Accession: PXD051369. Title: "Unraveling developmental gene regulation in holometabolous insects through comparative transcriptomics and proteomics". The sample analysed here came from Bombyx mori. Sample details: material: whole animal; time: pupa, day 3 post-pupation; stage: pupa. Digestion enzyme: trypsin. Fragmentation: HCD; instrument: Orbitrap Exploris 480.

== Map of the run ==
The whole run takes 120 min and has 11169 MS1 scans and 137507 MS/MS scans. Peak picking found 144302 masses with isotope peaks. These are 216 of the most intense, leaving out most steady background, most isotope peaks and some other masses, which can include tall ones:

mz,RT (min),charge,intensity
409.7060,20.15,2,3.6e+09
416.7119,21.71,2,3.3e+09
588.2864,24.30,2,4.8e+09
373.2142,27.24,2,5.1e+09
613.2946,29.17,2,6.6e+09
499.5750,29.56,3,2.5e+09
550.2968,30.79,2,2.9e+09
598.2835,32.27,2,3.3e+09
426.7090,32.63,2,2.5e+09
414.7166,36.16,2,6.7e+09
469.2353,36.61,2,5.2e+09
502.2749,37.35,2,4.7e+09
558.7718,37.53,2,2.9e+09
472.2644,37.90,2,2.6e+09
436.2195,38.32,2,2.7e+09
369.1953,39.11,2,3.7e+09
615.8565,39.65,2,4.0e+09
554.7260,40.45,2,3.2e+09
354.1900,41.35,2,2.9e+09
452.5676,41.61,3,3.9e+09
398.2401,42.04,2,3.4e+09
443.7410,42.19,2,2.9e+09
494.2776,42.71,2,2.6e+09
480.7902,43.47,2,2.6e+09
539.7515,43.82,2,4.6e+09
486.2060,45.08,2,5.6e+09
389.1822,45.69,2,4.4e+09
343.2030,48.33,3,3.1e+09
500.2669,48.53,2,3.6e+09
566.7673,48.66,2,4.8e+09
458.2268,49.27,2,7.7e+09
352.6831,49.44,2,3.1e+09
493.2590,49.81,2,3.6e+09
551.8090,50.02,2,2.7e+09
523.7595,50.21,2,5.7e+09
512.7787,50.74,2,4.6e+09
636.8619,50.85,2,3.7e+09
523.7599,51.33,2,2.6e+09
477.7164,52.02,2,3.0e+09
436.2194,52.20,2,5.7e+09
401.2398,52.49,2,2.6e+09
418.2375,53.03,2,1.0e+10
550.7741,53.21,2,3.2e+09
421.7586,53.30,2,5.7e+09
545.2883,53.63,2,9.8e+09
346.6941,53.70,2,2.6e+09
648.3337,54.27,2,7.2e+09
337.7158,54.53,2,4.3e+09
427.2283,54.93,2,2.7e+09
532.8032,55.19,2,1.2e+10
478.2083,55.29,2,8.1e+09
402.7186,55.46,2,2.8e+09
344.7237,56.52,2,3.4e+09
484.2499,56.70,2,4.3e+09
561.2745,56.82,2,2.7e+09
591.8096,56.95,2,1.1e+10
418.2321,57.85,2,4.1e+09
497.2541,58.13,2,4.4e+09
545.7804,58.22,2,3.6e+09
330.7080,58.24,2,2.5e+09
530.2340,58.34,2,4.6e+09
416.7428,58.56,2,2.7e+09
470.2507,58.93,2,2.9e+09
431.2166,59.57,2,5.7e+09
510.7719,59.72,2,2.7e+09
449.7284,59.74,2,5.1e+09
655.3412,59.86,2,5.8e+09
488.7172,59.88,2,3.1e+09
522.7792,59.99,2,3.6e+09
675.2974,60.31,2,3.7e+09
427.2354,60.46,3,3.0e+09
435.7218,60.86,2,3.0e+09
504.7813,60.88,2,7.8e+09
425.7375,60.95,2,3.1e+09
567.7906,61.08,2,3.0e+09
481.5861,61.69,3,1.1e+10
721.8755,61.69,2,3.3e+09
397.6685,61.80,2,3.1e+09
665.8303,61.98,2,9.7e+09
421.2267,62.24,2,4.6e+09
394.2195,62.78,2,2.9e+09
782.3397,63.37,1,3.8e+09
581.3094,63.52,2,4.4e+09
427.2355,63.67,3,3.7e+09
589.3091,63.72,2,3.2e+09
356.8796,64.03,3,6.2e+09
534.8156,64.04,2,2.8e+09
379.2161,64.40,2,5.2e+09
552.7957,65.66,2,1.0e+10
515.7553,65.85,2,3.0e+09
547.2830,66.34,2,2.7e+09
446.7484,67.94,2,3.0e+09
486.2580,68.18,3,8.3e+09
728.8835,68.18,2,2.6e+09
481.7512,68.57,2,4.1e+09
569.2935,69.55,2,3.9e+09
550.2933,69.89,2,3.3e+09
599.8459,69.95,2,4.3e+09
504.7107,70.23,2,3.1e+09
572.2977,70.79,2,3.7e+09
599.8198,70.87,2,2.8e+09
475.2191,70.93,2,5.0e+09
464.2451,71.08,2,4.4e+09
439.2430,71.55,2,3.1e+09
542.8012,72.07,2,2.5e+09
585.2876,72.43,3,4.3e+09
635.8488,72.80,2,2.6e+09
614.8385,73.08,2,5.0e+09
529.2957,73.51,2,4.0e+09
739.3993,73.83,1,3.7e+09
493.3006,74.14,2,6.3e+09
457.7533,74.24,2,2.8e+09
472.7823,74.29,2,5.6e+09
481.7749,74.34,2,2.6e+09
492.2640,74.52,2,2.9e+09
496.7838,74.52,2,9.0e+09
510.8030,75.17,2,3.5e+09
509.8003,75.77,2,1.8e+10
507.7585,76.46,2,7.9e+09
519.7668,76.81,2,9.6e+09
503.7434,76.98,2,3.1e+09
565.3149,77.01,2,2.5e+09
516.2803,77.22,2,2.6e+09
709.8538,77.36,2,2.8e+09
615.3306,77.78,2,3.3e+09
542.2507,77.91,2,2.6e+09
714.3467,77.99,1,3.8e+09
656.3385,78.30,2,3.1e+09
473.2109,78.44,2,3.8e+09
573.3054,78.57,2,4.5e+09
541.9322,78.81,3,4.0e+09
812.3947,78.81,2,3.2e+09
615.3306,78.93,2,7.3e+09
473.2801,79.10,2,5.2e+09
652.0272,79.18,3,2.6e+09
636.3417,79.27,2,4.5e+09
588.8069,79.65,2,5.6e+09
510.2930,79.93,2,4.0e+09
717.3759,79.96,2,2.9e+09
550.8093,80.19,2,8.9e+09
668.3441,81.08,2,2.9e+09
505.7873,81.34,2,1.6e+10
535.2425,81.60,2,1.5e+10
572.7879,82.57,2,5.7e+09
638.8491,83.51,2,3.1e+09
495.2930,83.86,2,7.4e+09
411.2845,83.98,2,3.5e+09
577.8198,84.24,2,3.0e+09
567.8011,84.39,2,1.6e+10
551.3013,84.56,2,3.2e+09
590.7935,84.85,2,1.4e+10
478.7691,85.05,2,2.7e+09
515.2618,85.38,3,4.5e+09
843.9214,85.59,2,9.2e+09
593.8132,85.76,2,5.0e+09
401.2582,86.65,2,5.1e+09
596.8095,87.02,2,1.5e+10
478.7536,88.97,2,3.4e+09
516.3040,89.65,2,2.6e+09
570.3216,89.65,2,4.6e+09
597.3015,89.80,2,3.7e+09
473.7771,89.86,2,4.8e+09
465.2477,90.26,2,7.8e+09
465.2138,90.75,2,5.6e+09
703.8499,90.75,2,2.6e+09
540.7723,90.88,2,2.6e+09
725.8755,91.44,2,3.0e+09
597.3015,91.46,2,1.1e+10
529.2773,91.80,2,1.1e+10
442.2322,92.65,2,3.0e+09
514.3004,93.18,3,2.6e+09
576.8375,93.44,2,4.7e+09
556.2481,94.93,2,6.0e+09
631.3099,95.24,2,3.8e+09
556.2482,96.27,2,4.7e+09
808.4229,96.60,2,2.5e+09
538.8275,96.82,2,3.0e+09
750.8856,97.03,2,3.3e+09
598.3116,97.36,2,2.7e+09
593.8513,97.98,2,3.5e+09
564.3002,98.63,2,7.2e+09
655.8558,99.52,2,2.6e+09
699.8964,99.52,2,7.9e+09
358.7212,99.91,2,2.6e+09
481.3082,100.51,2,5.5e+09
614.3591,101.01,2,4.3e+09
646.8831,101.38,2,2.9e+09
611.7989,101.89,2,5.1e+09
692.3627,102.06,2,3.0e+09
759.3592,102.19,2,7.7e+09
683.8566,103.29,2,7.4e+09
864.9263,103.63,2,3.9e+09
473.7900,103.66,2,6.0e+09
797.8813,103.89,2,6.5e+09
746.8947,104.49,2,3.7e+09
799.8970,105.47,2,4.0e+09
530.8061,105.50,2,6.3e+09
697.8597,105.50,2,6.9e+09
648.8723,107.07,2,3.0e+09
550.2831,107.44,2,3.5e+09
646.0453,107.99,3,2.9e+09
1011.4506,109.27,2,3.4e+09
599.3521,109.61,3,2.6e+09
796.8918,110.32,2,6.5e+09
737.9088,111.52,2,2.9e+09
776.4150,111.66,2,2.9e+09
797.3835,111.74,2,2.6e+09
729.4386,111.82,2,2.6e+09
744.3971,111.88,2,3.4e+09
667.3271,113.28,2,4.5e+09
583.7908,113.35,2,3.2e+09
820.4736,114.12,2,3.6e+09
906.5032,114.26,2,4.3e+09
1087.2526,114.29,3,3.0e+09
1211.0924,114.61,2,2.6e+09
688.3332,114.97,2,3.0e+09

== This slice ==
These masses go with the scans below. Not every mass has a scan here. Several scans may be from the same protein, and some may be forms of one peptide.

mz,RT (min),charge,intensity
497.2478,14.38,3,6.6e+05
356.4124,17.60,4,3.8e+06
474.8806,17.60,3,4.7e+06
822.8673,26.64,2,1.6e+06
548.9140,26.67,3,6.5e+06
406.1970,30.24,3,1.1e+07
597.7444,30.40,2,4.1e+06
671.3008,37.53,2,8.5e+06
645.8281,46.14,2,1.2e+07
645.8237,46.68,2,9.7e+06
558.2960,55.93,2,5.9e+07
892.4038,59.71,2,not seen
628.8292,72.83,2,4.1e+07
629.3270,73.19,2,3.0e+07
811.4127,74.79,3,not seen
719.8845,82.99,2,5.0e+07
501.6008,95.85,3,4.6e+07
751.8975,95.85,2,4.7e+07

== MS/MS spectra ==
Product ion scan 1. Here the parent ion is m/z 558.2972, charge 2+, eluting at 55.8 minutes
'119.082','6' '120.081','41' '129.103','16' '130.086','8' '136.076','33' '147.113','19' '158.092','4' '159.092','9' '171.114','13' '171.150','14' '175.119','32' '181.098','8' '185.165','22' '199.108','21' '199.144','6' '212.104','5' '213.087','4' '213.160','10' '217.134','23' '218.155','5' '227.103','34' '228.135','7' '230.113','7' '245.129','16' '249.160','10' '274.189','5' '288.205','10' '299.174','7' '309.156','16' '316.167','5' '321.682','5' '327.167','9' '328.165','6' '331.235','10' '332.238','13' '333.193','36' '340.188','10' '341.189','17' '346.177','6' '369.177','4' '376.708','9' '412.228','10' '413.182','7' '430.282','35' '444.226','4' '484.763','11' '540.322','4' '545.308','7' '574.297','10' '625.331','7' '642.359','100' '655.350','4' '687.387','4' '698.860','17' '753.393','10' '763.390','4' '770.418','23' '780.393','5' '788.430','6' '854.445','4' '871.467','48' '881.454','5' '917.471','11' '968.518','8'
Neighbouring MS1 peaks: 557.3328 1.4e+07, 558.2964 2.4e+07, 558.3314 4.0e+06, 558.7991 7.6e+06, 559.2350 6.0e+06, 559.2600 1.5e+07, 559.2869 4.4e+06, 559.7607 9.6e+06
Explained peaks: {"120.08": "F immonium", "158.09": "y_1-NH3", "171.11": "PT-CO internal", "171.15": "VV-CO internal", "175.12": "y_1", "181.10": "PT-H2O internal", "199.11": "PT internal", "199.14": "VV internal", "212.10": "TQ-H2O internal", "213.09": "PD internal", "217.13": "a_2", "230.11": "TQ internal", "245.13": "b_2", "274.19": "y_2", "309.16": "PTQ-H2O internal", "321.68": "y_6^2+", "327.17": "PTQ internal", "328.17": "b_3-H2O", "346.18": "b_3", "369.18": "PDGV internal", "376.71": "y_7-H2O^2+", "430.28": "y_4", "484.76": "y_9^2+", "545.31": "y_5", "625.33": "y_6-NH3", "642.36": "y_6", "753.39": "y_7-NH3", "770.42": "y_7", "854.45": "y_8-NH3", "871.47": "y_8", "968.52": "y_9"}
Top hit: FPTQPDGVVR (99%)
Source protein: Proteoglycan 4 (A0A8R2AKB6)

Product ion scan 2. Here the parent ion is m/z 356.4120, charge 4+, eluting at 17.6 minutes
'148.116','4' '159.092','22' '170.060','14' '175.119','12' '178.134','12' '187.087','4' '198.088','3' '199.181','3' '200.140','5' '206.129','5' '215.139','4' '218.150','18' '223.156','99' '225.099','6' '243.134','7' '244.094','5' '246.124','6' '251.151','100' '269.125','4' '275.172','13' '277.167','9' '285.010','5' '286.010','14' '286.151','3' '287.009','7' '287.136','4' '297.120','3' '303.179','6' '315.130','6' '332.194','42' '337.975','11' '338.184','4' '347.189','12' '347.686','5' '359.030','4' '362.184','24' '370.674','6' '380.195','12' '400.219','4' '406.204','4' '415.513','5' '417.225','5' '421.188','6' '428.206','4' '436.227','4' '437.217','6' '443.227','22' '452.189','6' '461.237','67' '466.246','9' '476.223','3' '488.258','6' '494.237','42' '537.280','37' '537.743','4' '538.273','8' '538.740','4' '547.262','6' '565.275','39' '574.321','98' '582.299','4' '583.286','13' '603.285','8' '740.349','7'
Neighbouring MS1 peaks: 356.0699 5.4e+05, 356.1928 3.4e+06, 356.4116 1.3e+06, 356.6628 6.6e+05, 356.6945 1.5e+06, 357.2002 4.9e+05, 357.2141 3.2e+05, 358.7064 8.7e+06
Explained peaks: {"159.09": "W immonium", "175.12": "y_1", "286.15": "y_2-NH3", "303.18": "y_2", "370.67": "y_6^2+", "417.23": "y_3", "488.26": "y_4", "537.74": "y_9-H2O^2+", "603.29": "y_5", "740.35": "y_6"}
Top hit: GSWQSHHDANQR (90%)
Source protein: Deltamethrin resistance protein prag01 domain-containing protein (A0A8R1WI33)

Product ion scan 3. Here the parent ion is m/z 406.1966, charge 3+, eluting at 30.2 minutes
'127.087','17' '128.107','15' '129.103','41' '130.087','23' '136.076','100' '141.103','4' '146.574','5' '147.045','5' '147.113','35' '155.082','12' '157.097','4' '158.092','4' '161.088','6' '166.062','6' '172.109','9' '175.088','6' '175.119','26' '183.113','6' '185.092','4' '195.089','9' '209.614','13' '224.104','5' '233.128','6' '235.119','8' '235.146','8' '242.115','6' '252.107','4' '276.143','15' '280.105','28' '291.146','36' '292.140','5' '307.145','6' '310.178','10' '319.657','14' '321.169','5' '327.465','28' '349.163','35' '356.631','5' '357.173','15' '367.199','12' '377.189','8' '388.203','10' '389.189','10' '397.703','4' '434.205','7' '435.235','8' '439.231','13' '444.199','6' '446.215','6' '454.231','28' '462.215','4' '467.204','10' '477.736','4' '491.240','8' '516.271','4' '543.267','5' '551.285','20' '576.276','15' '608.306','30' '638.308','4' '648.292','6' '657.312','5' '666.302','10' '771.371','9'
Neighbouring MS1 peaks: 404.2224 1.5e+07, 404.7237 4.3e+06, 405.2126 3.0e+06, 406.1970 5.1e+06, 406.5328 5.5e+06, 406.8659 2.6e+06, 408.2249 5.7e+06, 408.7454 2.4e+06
Explained peaks: {"127.09": "a_2", "129.10": "y_1-H2O", "130.09": "y_1-NH3", "136.08": "Y immonium", "146.57": "b_3^2+", "147.11": "y_1", "155.08": "b_2", "157.10": "PS-CO internal", "175.09": "b_4^2+", "185.09": "PS internal", "195.09": "GH internal", "224.10": "GPS-H2O internal", "242.12": "GPS internal", "276.14": "y_5^2+", "292.14": "b_3", "310.18": "y_2", "321.17": "a_4", "349.16": "b_4", "367.20": "y_3", "446.22": "b_5", "454.23": "y_4", "551.29": "y_5", "608.31": "y_6", "638.31": "a_7", "648.29": "b_7-H2O", "666.30": "b_7", "771.37": "y_7"}
Top hit: PGHGPYGPSGYK (99%)
Source protein: Proteoglycan 4 (A0A8R2AKB6)

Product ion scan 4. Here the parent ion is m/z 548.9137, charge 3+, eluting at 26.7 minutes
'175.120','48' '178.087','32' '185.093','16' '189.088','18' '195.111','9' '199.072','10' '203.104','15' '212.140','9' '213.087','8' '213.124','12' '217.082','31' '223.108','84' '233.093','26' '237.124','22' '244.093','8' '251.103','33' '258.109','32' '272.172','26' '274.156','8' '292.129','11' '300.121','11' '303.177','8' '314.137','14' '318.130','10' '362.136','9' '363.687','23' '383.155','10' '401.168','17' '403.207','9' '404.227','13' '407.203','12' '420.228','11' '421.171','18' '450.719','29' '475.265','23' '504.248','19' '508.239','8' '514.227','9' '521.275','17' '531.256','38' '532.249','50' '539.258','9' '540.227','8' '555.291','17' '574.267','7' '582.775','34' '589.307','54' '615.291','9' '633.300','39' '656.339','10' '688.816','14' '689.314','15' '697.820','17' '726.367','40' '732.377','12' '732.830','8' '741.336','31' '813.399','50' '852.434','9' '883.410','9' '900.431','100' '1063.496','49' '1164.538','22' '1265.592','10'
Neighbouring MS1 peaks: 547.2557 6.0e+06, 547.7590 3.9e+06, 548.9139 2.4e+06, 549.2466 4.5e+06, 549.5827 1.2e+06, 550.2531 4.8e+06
Explained peaks: {"175.12": "y_1", "185.09": "TT-H2O internal", "189.09": "SE-CO internal", "199.07": "SE-H2O internal", "203.10": "TT internal", "217.08": "SE internal", "223.11": "a_2", "233.09": "b_2-H2O", "251.10": "b_2", "300.12": "SET-H2O internal", "303.18": "y_2", "318.13": "SET internal", "362.14": "b_3-H2O", "363.69": "y_6^2+", "404.23": "y_3", "407.20": "y_7^2+", "450.72": "y_8^2+", "475.27": "y_4", "532.25": "y_9^2+", "574.27": "y_10-NH3^2+", "582.78": "y_10^2+", "589.31": "y_5", "633.30": "y_11^2+", "688.82": "y_12-H2O^2+", "689.31": "y_12-NH3^2+", "697.82": "y_12^2+", "726.37": "y_6", "732.83": "y_13-NH3^2+", "741.34": "y_13^2+", "813.40": "y_7", "883.41": "y_8-NH3", "900.43": "y_8", "1063.50": "y_9", "1164.54": "y_10", "1265.59": "y_11"}
Top hit: YSETTYSSHNATQR (99%)
Source protein: Proteoglycan 4 (A0A8R2AKB6)

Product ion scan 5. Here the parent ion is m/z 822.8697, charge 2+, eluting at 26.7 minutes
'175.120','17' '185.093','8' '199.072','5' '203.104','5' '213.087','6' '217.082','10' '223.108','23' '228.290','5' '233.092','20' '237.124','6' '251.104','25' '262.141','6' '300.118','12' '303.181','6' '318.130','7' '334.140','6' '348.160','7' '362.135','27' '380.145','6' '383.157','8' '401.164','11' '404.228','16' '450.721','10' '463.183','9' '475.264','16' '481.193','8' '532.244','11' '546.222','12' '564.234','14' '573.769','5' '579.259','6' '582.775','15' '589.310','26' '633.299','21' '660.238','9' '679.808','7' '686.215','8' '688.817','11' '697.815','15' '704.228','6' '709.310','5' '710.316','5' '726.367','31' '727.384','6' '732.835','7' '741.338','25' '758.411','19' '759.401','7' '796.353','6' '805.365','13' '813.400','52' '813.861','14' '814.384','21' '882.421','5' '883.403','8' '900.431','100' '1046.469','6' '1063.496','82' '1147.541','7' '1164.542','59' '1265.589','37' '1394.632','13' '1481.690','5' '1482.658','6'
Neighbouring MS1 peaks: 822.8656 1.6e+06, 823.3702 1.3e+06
Same neutral mass as scan 4, in a different charge state and at about the same time. Recurring here: that scan's y_8^2+, y_9, y_10, y_10^2+, y_11, y_11^2+, y_12^2+ and y_13^2+.
Explained peaks: {"175.12": "y_1", "185.09": "TT-H2O internal", "199.07": "SE-H2O internal", "203.10": "TT internal", "217.08": "SE internal", "223.11": "a_2", "233.09": "b_2-H2O", "251.10": "b_2", "300.12": "SET-H2O internal", "303.18": "y_2", "318.13": "SET internal", "362.14": "b_3-H2O", "380.15": "b_3", "404.23": "y_3", "450.72": "y_8^2+", "463.18": "b_4-H2O", "475.26": "y_4", "481.19": "b_4", "564.23": "b_5-H2O", "573.77": "y_10-H2O^2+", "582.78": "y_10^2+", "589.31": "y_5", "633.30": "y_11^2+", "688.82": "y_12-H2O^2+", "697.82": "y_12^2+", "726.37": "y_6", "741.34": "y_13^2+", "813.40": "y_7", "813.86": "precursor-H2O^2+", "882.42": "y_8-H2O", "883.40": "y_8-NH3", "900.43": "y_8", "1046.47": "y_9-NH3", "1063.50": "y_9", "1164.54": "y_10", "1265.59": "y_11", "1394.63": "y_12"}
Top hit: YSETTYSSHNATQR (99%)
Source protein: Proteoglycan 4 (A0A8R2AKB6)

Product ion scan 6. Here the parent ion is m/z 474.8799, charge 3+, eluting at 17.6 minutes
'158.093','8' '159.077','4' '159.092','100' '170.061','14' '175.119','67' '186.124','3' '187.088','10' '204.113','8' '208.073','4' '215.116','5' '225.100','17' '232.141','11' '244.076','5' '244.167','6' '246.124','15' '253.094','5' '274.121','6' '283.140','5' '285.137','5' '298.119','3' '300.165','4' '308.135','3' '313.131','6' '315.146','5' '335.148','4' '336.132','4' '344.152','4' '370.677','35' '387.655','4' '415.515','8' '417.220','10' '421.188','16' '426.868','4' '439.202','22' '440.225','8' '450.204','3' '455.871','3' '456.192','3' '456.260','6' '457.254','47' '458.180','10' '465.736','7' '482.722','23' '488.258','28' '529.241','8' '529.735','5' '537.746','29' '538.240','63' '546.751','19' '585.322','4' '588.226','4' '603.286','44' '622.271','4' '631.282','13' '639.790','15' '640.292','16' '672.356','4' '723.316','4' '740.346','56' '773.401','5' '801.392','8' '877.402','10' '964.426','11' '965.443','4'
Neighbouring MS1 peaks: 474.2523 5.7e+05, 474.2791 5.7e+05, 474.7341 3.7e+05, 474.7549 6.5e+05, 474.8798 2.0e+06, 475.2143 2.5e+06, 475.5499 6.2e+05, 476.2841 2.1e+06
The same neutral mass as scan 2, in a different charge state and at about the same time. Shared peaks include that scan's y_1, y_3, y_4, y_5, y_6 and y_6^2+.
Explained peaks: {"158.09": "y_1-NH3", "159.09": "W immonium", "175.12": "y_1", "225.10": "SH internal", "246.12": "SW-CO internal", "253.09": "HD internal", "274.12": "SW internal", "313.13": "b_3-H2O", "315.15": "WQ internal", "370.68": "y_6^2+", "417.22": "y_3", "439.20": "y_7^2+", "455.87": "y_11^3+", "482.72": "y_8^2+", "488.26": "y_4", "537.75": "y_9-H2O^2+", "538.24": "y_9-NH3^2+", "546.75": "y_9^2+", "603.29": "y_5", "631.28": "y_10-NH3^2+", "639.79": "y_10^2+", "640.29": "y_10^2+ isotope", "723.32": "y_6-NH3", "740.35": "y_6", "877.40": "y_7"}
Top hit: GSWQSHHDANQR (99%)
Source protein: Deltamethrin resistance protein prag01 domain-containing protein (A0A8R1WI33)

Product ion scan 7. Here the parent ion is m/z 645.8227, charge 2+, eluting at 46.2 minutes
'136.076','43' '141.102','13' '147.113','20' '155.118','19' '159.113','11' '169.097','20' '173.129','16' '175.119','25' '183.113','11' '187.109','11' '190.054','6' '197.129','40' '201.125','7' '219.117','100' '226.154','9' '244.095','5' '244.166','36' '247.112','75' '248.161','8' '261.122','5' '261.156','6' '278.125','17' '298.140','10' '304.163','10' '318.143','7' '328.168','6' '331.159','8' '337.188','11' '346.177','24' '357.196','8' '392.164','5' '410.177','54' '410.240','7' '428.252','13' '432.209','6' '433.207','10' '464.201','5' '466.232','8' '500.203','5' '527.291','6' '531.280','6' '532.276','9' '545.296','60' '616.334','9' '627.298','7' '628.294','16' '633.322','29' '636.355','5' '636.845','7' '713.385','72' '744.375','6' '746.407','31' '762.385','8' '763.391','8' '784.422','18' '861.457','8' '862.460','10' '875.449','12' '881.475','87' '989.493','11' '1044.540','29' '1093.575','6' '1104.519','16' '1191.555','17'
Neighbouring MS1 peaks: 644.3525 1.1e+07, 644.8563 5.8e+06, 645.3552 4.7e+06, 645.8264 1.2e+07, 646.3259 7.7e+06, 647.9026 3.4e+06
Explained peaks: {"136.08": "Y immonium", "141.10": "PA-CO internal", "147.11": "y_1", "169.10": "PA internal", "183.11": "b_2-CH4SO", "219.12": "a_2", "247.11": "b_2", "248.16": "y_2", "261.12": "YP internal", "298.14": "PAE internal", "337.19": "PAPA internal", "346.18": "b_3-CH4SO", "357.20": "y_7^2+", "392.16": "b_3-H2O", "410.18": "b_3", "466.23": "PAPAE internal", "545.30": "y_5", "616.33": "y_6", "713.39": "y_7", "784.42": "y_8", "881.48": "y_9", "1044.54": "y_10"}
Top hit: M[+15.9949]VYPAPAPAETK (99%)
Source protein: Proteoglycan 4 (A0A8R2AKB6)

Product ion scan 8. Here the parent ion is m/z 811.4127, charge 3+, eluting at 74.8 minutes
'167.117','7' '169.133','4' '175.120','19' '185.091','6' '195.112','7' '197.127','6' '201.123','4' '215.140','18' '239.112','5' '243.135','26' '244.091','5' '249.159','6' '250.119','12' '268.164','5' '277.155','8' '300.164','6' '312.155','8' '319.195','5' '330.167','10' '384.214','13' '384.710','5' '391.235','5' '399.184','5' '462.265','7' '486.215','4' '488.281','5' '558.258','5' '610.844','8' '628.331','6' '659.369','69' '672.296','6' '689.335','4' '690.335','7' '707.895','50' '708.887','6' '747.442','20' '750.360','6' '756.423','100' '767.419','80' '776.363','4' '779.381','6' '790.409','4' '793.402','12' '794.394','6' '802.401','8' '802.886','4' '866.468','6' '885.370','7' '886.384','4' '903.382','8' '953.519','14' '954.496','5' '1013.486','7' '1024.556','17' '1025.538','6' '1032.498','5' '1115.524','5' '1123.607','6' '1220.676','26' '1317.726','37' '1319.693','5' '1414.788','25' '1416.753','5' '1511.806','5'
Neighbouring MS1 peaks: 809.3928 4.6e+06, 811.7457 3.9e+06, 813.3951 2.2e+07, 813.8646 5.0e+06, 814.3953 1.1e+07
Explained peaks: {"167.12": "PP-CO internal", "169.13": "PV-CO internal", "175.12": "y_1", "185.09": "SP internal", "195.11": "PP internal", "197.13": "PV internal", "201.12": "SL internal", "215.14": "a_2", "243.14": "b_2", "268.16": "PVA internal", "300.16": "y_5^2+", "312.16": "b_3-H2O", "330.17": "b_3", "384.21": "y_7^2+", "391.24": "PPPV internal", "399.18": "b_4-H2O", "462.27": "y_4", "486.22": "b_5-H2O", "610.84": "y_12^2+", "659.37": "y_13^2+", "672.30": "b_6-H2O", "707.90": "y_14^2+", "756.42": "y_15^2+", "767.42": "y_7", "903.38": "b_9-H2O", "953.52": "y_9", "1024.56": "y_10", "1220.68": "y_12", "1317.73": "y_13", "1414.79": "y_14"}
Top hit: LESSSWGSSPPPPVASVPAHSSLR (99%)
Source protein: Proteoglycan 4 (A0A8R2AKB6)

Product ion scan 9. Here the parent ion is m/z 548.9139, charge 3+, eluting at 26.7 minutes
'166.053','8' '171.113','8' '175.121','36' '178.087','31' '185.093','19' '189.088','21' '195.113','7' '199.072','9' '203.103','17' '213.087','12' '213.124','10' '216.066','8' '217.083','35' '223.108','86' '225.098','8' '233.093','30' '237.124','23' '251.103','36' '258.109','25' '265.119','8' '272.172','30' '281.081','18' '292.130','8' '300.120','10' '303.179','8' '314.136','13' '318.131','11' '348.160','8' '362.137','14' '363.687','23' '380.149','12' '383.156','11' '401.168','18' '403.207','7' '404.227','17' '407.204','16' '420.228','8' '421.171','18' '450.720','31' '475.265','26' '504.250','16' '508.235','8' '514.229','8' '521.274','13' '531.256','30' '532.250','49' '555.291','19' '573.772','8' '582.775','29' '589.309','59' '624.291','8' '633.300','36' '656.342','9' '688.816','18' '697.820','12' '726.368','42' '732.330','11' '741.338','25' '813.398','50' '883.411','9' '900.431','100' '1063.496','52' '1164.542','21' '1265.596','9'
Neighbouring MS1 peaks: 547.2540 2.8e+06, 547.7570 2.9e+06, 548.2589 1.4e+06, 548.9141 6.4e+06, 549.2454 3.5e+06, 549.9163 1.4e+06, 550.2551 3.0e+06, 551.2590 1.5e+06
The same precursor as scan 4 and at about the same time. Recurring here: scan 4's y_9, y_9^2+, y_10, y_10^2+, y_11, y_11^2+, y_12^2+ and y_13^2+.
Explained peaks: {"175.12": "y_1", "185.09": "TT-H2O internal", "189.09": "SE-CO internal", "199.07": "SE-H2O internal", "203.10": "TT internal", "217.08": "SE internal", "223.11": "a_2", "225.10": "SH internal", "233.09": "b_2-H2O", "237.12": "TY-CO internal", "251.10": "b_2", "265.12": "TY internal", "300.12": "SET-H2O internal", "303.18": "y_2", "318.13": "SET internal", "362.14": "b_3-H2O", "363.69": "y_6^2+", "380.15": "b_3", "404.23": "y_3", "407.20": "y_7^2+", "450.72": "y_8^2+", "475.27": "y_4", "532.25": "y_9^2+", "573.77": "y_10-H2O^2+", "582.78": "y_10^2+", "589.31": "y_5", "624.29": "y_11-H2O^2+", "633.30": "y_11^2+", "688.82": "y_12-H2O^2+", "697.82": "y_12^2+", "726.37": "y_6", "732.33": "y_13-H2O^2+", "741.34": "y_13^2+", "813.40": "y_7", "883.41": "y_8-NH3", "900.43": "y_8", "1063.50": "y_9", "1164.54": "y_10", "1265.60": "y_11"}
Top hit: YSETTYSSHNATQR (99%)
Source protein: Proteoglycan 4 (A0A8R2AKB6)

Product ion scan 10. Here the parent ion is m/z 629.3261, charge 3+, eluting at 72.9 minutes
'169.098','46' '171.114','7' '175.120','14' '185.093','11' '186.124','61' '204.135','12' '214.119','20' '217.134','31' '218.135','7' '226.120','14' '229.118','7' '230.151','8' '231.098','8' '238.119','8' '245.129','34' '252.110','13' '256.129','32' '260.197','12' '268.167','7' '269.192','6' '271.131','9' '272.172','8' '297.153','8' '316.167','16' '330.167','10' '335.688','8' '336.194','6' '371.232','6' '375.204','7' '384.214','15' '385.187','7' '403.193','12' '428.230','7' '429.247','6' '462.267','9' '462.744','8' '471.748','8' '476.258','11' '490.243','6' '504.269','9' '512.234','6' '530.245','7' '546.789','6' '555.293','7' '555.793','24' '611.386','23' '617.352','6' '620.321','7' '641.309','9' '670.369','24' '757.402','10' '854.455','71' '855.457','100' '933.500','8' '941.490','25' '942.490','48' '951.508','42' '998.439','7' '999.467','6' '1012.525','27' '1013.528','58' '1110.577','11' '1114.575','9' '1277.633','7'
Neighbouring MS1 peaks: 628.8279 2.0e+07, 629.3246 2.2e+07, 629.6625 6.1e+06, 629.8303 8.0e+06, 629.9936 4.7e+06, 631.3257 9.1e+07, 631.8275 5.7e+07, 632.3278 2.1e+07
Explained peaks: {"186.12": "a_2", "214.12": "b_2", "226.12": "AGP internal", "268.17": "PAV internal", "462.27": "y_4", "476.26": "y_9^2+", "490.24": "PPGHT internal", "757.40": "y_7", "854.46": "y_8", "933.50": "y_9-H2O", "951.51": "y_9", "1114.58": "y_10", "1277.63": "y_11"}
Top hit: NVAGPAVYYPPGHTPFAK (90%)
Source protein: Proteoglycan 4 (A0A8R2AKB6)
Probably co-isolated: FPASPSPGPFPR, 2+, precursor 628.83. Ions: y_1 175.12, b_2 245.13, y_2 272.17, b_3 316.17, y_6 670.37, y_9 941.49, y_10 1012.53

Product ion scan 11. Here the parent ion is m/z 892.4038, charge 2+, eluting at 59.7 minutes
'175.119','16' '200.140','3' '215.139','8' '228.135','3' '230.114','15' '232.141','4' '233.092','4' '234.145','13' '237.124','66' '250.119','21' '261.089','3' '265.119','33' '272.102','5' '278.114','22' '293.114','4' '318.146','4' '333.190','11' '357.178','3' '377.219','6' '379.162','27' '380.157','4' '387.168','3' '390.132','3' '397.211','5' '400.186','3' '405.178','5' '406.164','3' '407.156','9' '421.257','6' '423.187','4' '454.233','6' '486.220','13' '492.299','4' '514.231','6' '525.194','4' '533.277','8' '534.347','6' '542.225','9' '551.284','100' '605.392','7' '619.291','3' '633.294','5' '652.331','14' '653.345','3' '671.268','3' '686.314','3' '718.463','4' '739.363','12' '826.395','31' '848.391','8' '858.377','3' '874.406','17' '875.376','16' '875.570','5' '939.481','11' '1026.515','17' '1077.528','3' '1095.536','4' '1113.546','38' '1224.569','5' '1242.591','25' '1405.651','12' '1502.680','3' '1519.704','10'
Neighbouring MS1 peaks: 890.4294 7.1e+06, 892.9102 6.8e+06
Explained peaks: {"234.15": "y_2", "237.12": "a_2", "250.12": "YN-CO internal", "265.12": "b_2", "278.11": "YN internal", "293.11": "YE internal", "318.15": "PGY internal", "379.16": "b_3", "397.21": "y_3", "405.18": "PGYS internal", "407.16": "NYE internal", "454.23": "y_4", "514.23": "a_4", "525.19": "b_4-NH3", "533.28": "y_5-H2O", "542.23": "b_4", "551.28": "y_5", "652.33": "y_6", "671.27": "b_5", "739.36": "y_7", "826.40": "y_8", "939.48": "y_9", "1026.52": "y_10", "1095.54": "y_11-H2O", "1113.55": "y_11", "1224.57": "y_12-H2O", "1242.59": "y_12", "1405.65": "y_13", "1502.68": "y_14-NH3", "1519.70": "y_14"}
Top hit: TYNYESSLSSTPGYSK (99%)
Source protein: Proteoglycan 4 (A0A8R2AKB6)

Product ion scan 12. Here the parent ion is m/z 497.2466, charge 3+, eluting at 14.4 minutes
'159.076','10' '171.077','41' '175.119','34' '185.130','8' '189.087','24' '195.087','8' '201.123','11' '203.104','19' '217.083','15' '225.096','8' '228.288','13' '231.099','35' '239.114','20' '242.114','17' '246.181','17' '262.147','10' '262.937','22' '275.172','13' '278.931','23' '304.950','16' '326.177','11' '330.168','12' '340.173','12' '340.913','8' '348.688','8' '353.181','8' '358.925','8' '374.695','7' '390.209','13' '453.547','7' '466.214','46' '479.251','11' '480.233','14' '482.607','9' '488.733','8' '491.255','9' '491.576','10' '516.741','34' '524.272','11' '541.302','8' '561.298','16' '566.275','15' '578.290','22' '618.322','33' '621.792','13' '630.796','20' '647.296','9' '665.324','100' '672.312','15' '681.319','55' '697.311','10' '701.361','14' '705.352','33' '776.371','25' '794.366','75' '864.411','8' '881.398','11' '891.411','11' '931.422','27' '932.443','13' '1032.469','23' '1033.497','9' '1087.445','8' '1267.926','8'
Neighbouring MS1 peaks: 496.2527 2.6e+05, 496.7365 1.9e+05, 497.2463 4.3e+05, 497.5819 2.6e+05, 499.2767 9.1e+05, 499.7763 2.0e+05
Explained peaks: {"171.08": "ST-H2O internal", "175.12": "y_1", "189.09": "ST internal", "201.12": "VT internal", "203.10": "TE-CO internal", "217.08": "ES internal", "231.10": "TE internal", "239.11": "TH internal", "262.15": "y_2", "330.17": "TEV internal", "340.17": "b_6-NH3^2+", "348.69": "b_6^2+", "390.21": "y_3", "466.21": "y_8^2+", "491.26": "y_4", "491.58": "precursor-NH3^3+", "516.74": "y_9^2+", "541.30": "b_5-H2O", "566.28": "y_10^2+", "578.29": "y_5", "621.79": "y_11-H2O^2+", "630.80": "y_11^2+", "665.32": "y_6", "672.31": "y_12-H2O^2+", "681.32": "y_12^2+", "794.37": "y_7", "931.42": "y_8", "1032.47": "y_9"}
Top hit: KTEVTHESSTQSR (99%)
Source protein: Proteoglycan 4 (A0A8R2AKB6)

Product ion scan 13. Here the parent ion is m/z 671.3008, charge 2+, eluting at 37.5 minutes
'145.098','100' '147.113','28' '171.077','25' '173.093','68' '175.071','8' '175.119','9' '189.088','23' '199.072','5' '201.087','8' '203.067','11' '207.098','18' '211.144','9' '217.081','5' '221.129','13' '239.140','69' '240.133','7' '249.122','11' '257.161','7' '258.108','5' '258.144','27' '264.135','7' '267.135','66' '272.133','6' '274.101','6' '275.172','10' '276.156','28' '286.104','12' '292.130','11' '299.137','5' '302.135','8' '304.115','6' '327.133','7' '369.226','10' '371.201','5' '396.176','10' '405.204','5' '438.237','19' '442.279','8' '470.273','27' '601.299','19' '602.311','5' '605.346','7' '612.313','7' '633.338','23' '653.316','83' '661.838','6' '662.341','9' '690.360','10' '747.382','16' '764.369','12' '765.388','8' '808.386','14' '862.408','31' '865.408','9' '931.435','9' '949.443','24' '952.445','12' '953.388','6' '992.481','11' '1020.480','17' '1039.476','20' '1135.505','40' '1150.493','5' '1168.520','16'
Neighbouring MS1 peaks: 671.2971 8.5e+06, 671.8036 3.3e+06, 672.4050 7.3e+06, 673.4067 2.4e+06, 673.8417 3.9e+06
Explained peaks: {"145.10": "a_2", "147.11": "y_1", "173.09": "b_2", "257.16": "y_2-H2O", "258.14": "y_2-NH3", "275.17": "y_2", "286.10": "ESS-H2O internal", "302.14": "b_3", "304.12": "ESS internal", "438.24": "y_3", "601.30": "y_4", "764.37": "y_5", "865.41": "y_6", "952.45": "y_7", "1039.48": "y_8", "1168.52": "y_9"}
Top hit: TAESSTYYYQK with an M+1 precursor (90%)
Source protein: Proteoglycan 4 (A0A8R2AKB6)

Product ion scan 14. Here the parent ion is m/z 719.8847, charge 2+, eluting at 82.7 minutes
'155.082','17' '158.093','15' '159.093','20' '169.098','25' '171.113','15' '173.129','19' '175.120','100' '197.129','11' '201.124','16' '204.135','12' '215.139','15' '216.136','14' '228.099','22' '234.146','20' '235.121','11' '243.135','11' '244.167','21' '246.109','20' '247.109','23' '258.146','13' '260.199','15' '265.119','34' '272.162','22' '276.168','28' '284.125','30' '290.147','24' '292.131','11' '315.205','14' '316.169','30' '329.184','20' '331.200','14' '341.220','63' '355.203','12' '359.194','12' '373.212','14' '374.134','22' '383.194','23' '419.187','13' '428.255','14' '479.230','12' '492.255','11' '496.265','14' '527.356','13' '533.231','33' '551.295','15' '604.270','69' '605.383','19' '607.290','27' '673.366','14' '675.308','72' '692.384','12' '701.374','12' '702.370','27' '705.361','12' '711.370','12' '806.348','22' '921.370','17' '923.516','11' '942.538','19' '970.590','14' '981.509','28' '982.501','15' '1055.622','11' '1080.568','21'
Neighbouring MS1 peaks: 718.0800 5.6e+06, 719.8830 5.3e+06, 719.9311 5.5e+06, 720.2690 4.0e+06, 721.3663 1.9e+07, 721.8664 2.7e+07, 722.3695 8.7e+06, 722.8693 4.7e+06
Explained peaks: {"228.10": "b_3-H2O", "244.17": "y_2", "246.11": "b_3", "331.20": "a_4", "341.22": "y_3", "359.19": "b_4", "428.26": "y_4", "705.36": "y_6", "711.37": "precursor-NH3^2+", "981.51": "y_8", "1080.57": "y_9"}
Top hit: TSGLVYLNYSPPK (99%)
Source protein: Deltamethrin resistance protein prag01 domain-containing protein (A0A8R1WI33)

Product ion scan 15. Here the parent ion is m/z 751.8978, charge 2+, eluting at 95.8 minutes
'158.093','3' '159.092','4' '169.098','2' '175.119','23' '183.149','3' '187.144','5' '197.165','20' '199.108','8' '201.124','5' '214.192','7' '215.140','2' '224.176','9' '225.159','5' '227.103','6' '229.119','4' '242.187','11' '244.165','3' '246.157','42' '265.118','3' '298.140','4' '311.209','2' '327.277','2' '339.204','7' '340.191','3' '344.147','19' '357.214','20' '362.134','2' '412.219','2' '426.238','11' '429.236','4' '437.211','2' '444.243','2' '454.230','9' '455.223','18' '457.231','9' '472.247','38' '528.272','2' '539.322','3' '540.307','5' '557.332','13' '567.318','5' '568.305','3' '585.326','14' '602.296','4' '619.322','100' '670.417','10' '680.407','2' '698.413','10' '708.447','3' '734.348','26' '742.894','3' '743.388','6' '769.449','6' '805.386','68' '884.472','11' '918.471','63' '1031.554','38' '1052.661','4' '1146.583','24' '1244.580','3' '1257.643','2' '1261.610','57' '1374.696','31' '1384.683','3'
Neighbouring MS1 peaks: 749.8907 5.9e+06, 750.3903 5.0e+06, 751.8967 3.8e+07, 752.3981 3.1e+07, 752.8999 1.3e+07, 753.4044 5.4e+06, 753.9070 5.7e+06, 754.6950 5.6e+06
Explained peaks: {"158.09": "y_1-NH3", "175.12": "y_1", "199.11": "PE-CO internal", "201.12": "LD-CO internal", "214.19": "a_2", "224.18": "b_2-H2O", "225.16": "b_2-NH3", "227.10": "PE internal", "229.12": "LD internal", "242.19": "b_2", "246.16": "y_2", "298.14": "PEA internal", "339.20": "b_3-H2O", "340.19": "b_3-NH3", "344.15": "LDD internal", "357.21": "b_3", "454.23": "b_4-H2O", "455.22": "y_4-NH3", "457.23": "LDDL internal", "557.33": "a_5", "567.32": "b_5-H2O", "568.31": "b_5-NH3", "585.33": "b_5", "602.30": "y_5-NH3", "619.32": "y_5", "670.42": "a_6", "698.41": "b_6", "734.35": "y_6", "742.89": "precursor-H2O^2+", "743.39": "precursor-NH3^2+", "769.45": "b_7", "805.39": "y_7", "884.47": "b_8", "918.47": "y_8", "1146.58": "y_10", "1244.58": "y_11-NH3", "1257.64": "b_11", "1261.61": "y_11", "1374.70": "y_12"}
Top hit: KLDDLLADFPEAR (99%)
Source protein: Proteoglycan 4 (A0A8R2AKB6)

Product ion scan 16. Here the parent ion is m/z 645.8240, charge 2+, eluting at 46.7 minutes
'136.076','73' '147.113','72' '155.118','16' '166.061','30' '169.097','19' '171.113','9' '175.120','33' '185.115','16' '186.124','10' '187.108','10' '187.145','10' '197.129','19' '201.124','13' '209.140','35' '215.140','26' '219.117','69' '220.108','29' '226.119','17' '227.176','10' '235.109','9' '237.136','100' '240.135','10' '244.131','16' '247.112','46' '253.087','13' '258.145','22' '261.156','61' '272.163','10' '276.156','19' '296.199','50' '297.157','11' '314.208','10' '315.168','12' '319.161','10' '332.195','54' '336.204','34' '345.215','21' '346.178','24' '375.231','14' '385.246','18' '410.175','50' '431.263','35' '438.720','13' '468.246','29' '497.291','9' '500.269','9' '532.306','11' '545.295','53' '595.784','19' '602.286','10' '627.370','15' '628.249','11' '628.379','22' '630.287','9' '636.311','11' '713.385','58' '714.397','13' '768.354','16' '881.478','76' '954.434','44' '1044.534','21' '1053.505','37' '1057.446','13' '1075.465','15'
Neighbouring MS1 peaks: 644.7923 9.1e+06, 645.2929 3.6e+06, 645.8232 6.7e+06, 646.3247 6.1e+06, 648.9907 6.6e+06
Same precursor as scan 7. The peaks in common include that scan's b_2, b_3, y_1, y_5, y_7, y_9 and y_10.
Explained peaks: {"136.08": "Y immonium", "147.11": "y_1", "219.12": "a_2", "240.14": "APA internal", "247.11": "b_2", "346.18": "b_3-CH4SO", "410.18": "b_3", "545.30": "y_5", "713.39": "y_7", "881.48": "y_9", "1044.53": "y_10"}
Top hit: M[+15.9949]VYPAPAPAETK (80%); alternatively M[+15.9949]VYPAPAPATEK (10%)
Source protein: Proteoglycan 4 (A0A8R2AKB6), if the peptide is right

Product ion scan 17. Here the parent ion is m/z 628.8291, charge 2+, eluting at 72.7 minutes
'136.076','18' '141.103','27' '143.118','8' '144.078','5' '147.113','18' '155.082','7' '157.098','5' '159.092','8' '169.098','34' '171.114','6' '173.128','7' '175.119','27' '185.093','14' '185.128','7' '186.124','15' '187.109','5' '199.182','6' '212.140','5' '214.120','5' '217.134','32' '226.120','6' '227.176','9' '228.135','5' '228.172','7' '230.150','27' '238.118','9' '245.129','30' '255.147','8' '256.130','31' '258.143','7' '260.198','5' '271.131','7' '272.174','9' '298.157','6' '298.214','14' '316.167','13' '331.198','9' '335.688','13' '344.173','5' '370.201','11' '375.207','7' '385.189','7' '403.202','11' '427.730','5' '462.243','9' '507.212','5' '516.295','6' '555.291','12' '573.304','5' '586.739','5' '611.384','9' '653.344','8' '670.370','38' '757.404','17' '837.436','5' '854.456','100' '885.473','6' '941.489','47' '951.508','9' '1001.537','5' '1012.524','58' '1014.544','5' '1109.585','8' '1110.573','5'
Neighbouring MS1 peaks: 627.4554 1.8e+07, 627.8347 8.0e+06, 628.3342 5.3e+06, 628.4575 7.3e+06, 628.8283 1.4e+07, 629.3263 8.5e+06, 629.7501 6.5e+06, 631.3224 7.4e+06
Explained peaks: {"141.10": "PA-CO internal", "155.08": "PG internal", "157.10": "SP-CO internal", "169.10": "PA internal", "175.12": "y_1", "185.09": "SP internal", "217.13": "a_2", "238.12": "PAS-H2O internal", "245.13": "b_2", "255.15": "y_2-NH3", "256.13": "PAS internal", "272.17": "y_2", "298.16": "b_3-H2O", "316.17": "b_3", "335.69": "y_6^2+", "370.20": "y_7-H2O^2+", "375.21": "a_4", "385.19": "b_4-H2O", "403.20": "b_4", "427.73": "y_8^2+", "462.24": "y_9-H2O^2+", "516.30": "y_4", "555.29": "y_11^2+", "653.34": "y_6-NH3", "670.37": "y_6", "757.40": "y_7", "837.44": "y_8-NH3", "854.46": "y_8", "941.49": "y_9", "1012.52": "y_10", "1109.59": "y_11"}
Top hit: FPASPSPGPFPR (90%)
Source protein: Proteoglycan 4 (A0A8R2AKB6)

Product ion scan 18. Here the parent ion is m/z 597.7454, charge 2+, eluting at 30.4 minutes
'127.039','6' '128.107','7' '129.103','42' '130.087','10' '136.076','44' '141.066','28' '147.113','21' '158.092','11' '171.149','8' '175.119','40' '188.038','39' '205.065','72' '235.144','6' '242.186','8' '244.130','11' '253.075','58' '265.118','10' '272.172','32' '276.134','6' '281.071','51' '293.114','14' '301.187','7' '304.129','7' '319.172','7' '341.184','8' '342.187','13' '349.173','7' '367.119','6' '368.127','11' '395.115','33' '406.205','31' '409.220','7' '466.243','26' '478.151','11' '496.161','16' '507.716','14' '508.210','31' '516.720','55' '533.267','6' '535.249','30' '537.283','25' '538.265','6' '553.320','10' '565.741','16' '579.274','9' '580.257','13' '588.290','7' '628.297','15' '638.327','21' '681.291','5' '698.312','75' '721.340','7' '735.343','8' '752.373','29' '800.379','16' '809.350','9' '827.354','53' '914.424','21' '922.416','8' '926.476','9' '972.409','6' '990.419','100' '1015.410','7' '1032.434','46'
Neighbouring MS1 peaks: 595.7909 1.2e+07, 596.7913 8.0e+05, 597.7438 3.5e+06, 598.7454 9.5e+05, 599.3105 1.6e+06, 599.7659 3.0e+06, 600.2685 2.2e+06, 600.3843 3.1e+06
Explained peaks: {"136.08": "Y immonium", "141.07": "b_2-CH4SO", "158.09": "y_1-NH3", "175.12": "y_1", "205.07": "b_2", "304.13": "b_3-CH4SO", "319.17": "y_3", "368.13": "b_3", "406.21": "y_4", "535.25": "y_5", "565.74": "precursor-CH4SO^2+", "681.29": "y_6-NH3", "698.31": "y_6", "809.35": "y_7-H2O", "827.35": "y_7", "972.41": "y_8-H2O", "990.42": "y_8"}
Top hit: GM[+15.9949]YEYESGSR (90%)
Source protein: Proteoglycan 4 (A0A8R2AKB6)

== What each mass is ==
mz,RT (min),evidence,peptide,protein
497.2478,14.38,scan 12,KTEVTHESSTQSR,Proteoglycan 4 (A0A8R2AKB6)
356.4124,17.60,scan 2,GSWQSHHDANQR,Deltamethrin resistance protein prag01 domain-containing protein (A0A8R1WI33)
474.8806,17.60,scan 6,GSWQSHHDANQR,Deltamethrin resistance protein prag01 domain-containing protein (A0A8R1WI33)
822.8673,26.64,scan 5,YSETTYSSHNATQR,Proteoglycan 4 (A0A8R2AKB6)
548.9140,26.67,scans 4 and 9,YSETTYSSHNATQR,Proteoglycan 4 (A0A8R2AKB6)
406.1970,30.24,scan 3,PGHGPYGPSGYK,Proteoglycan 4 (A0A8R2AKB6)
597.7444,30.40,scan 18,GM[+15.9949]YEYESGSR,Proteoglycan 4 (A0A8R2AKB6)
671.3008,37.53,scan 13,TAESSTYYYQK with an M+1 precursor,Proteoglycan 4 (A0A8R2AKB6)
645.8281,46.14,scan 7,M[+15.9949]VYPAPAPAETK,Proteoglycan 4 (A0A8R2AKB6)
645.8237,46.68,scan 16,M[+15.9949]VYPAPAPAETK (uncertain),"Proteoglycan 4 (A0A8R2AKB6), if the peptide is right"
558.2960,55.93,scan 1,FPTQPDGVVR,Proteoglycan 4 (A0A8R2AKB6)
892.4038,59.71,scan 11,TYNYESSLSSTPGYSK,Proteoglycan 4 (A0A8R2AKB6)
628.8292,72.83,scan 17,FPASPSPGPFPR,Proteoglycan 4 (A0A8R2AKB6)
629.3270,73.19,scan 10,NVAGPAVYYPPGHTPFAK,Proteoglycan 4 (A0A8R2AKB6)
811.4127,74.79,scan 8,LESSSWGSSPPPPVASVPAHSSLR,Proteoglycan 4 (A0A8R2AKB6)
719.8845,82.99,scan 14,TSGLVYLNYSPPK,Deltamethrin resistance protein prag01 domain-containing protein (A0A8R1WI33)
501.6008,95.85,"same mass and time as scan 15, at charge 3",KLDDLLADFPEAR,Proteoglycan 4 (A0A8R2AKB6)
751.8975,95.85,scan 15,KLDDLLADFPEAR,Proteoglycan 4 (A0A8R2AKB6)

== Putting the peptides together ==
- Scans 1, 3, 4, 5, 7, 8, 9, 10, 11, 12, 13, 15, 17 and 18: 12 peptides of Proteoglycan 4 (A0A8R2AKB6). These scans cover residues 86-96, 110-125, 197-220, 364-375, 383-420, 442-464, 466-478, 493-510 and 537-546 of its 573 residues. Scan 16 may belong here too.
- Scans 2, 6 and 14: 2 peptides of Deltamethrin resistance protein prag01 domain-containing protein (A0A8R1WI33). These scans cover residues 38-49 and 71-83 of its 86 residues.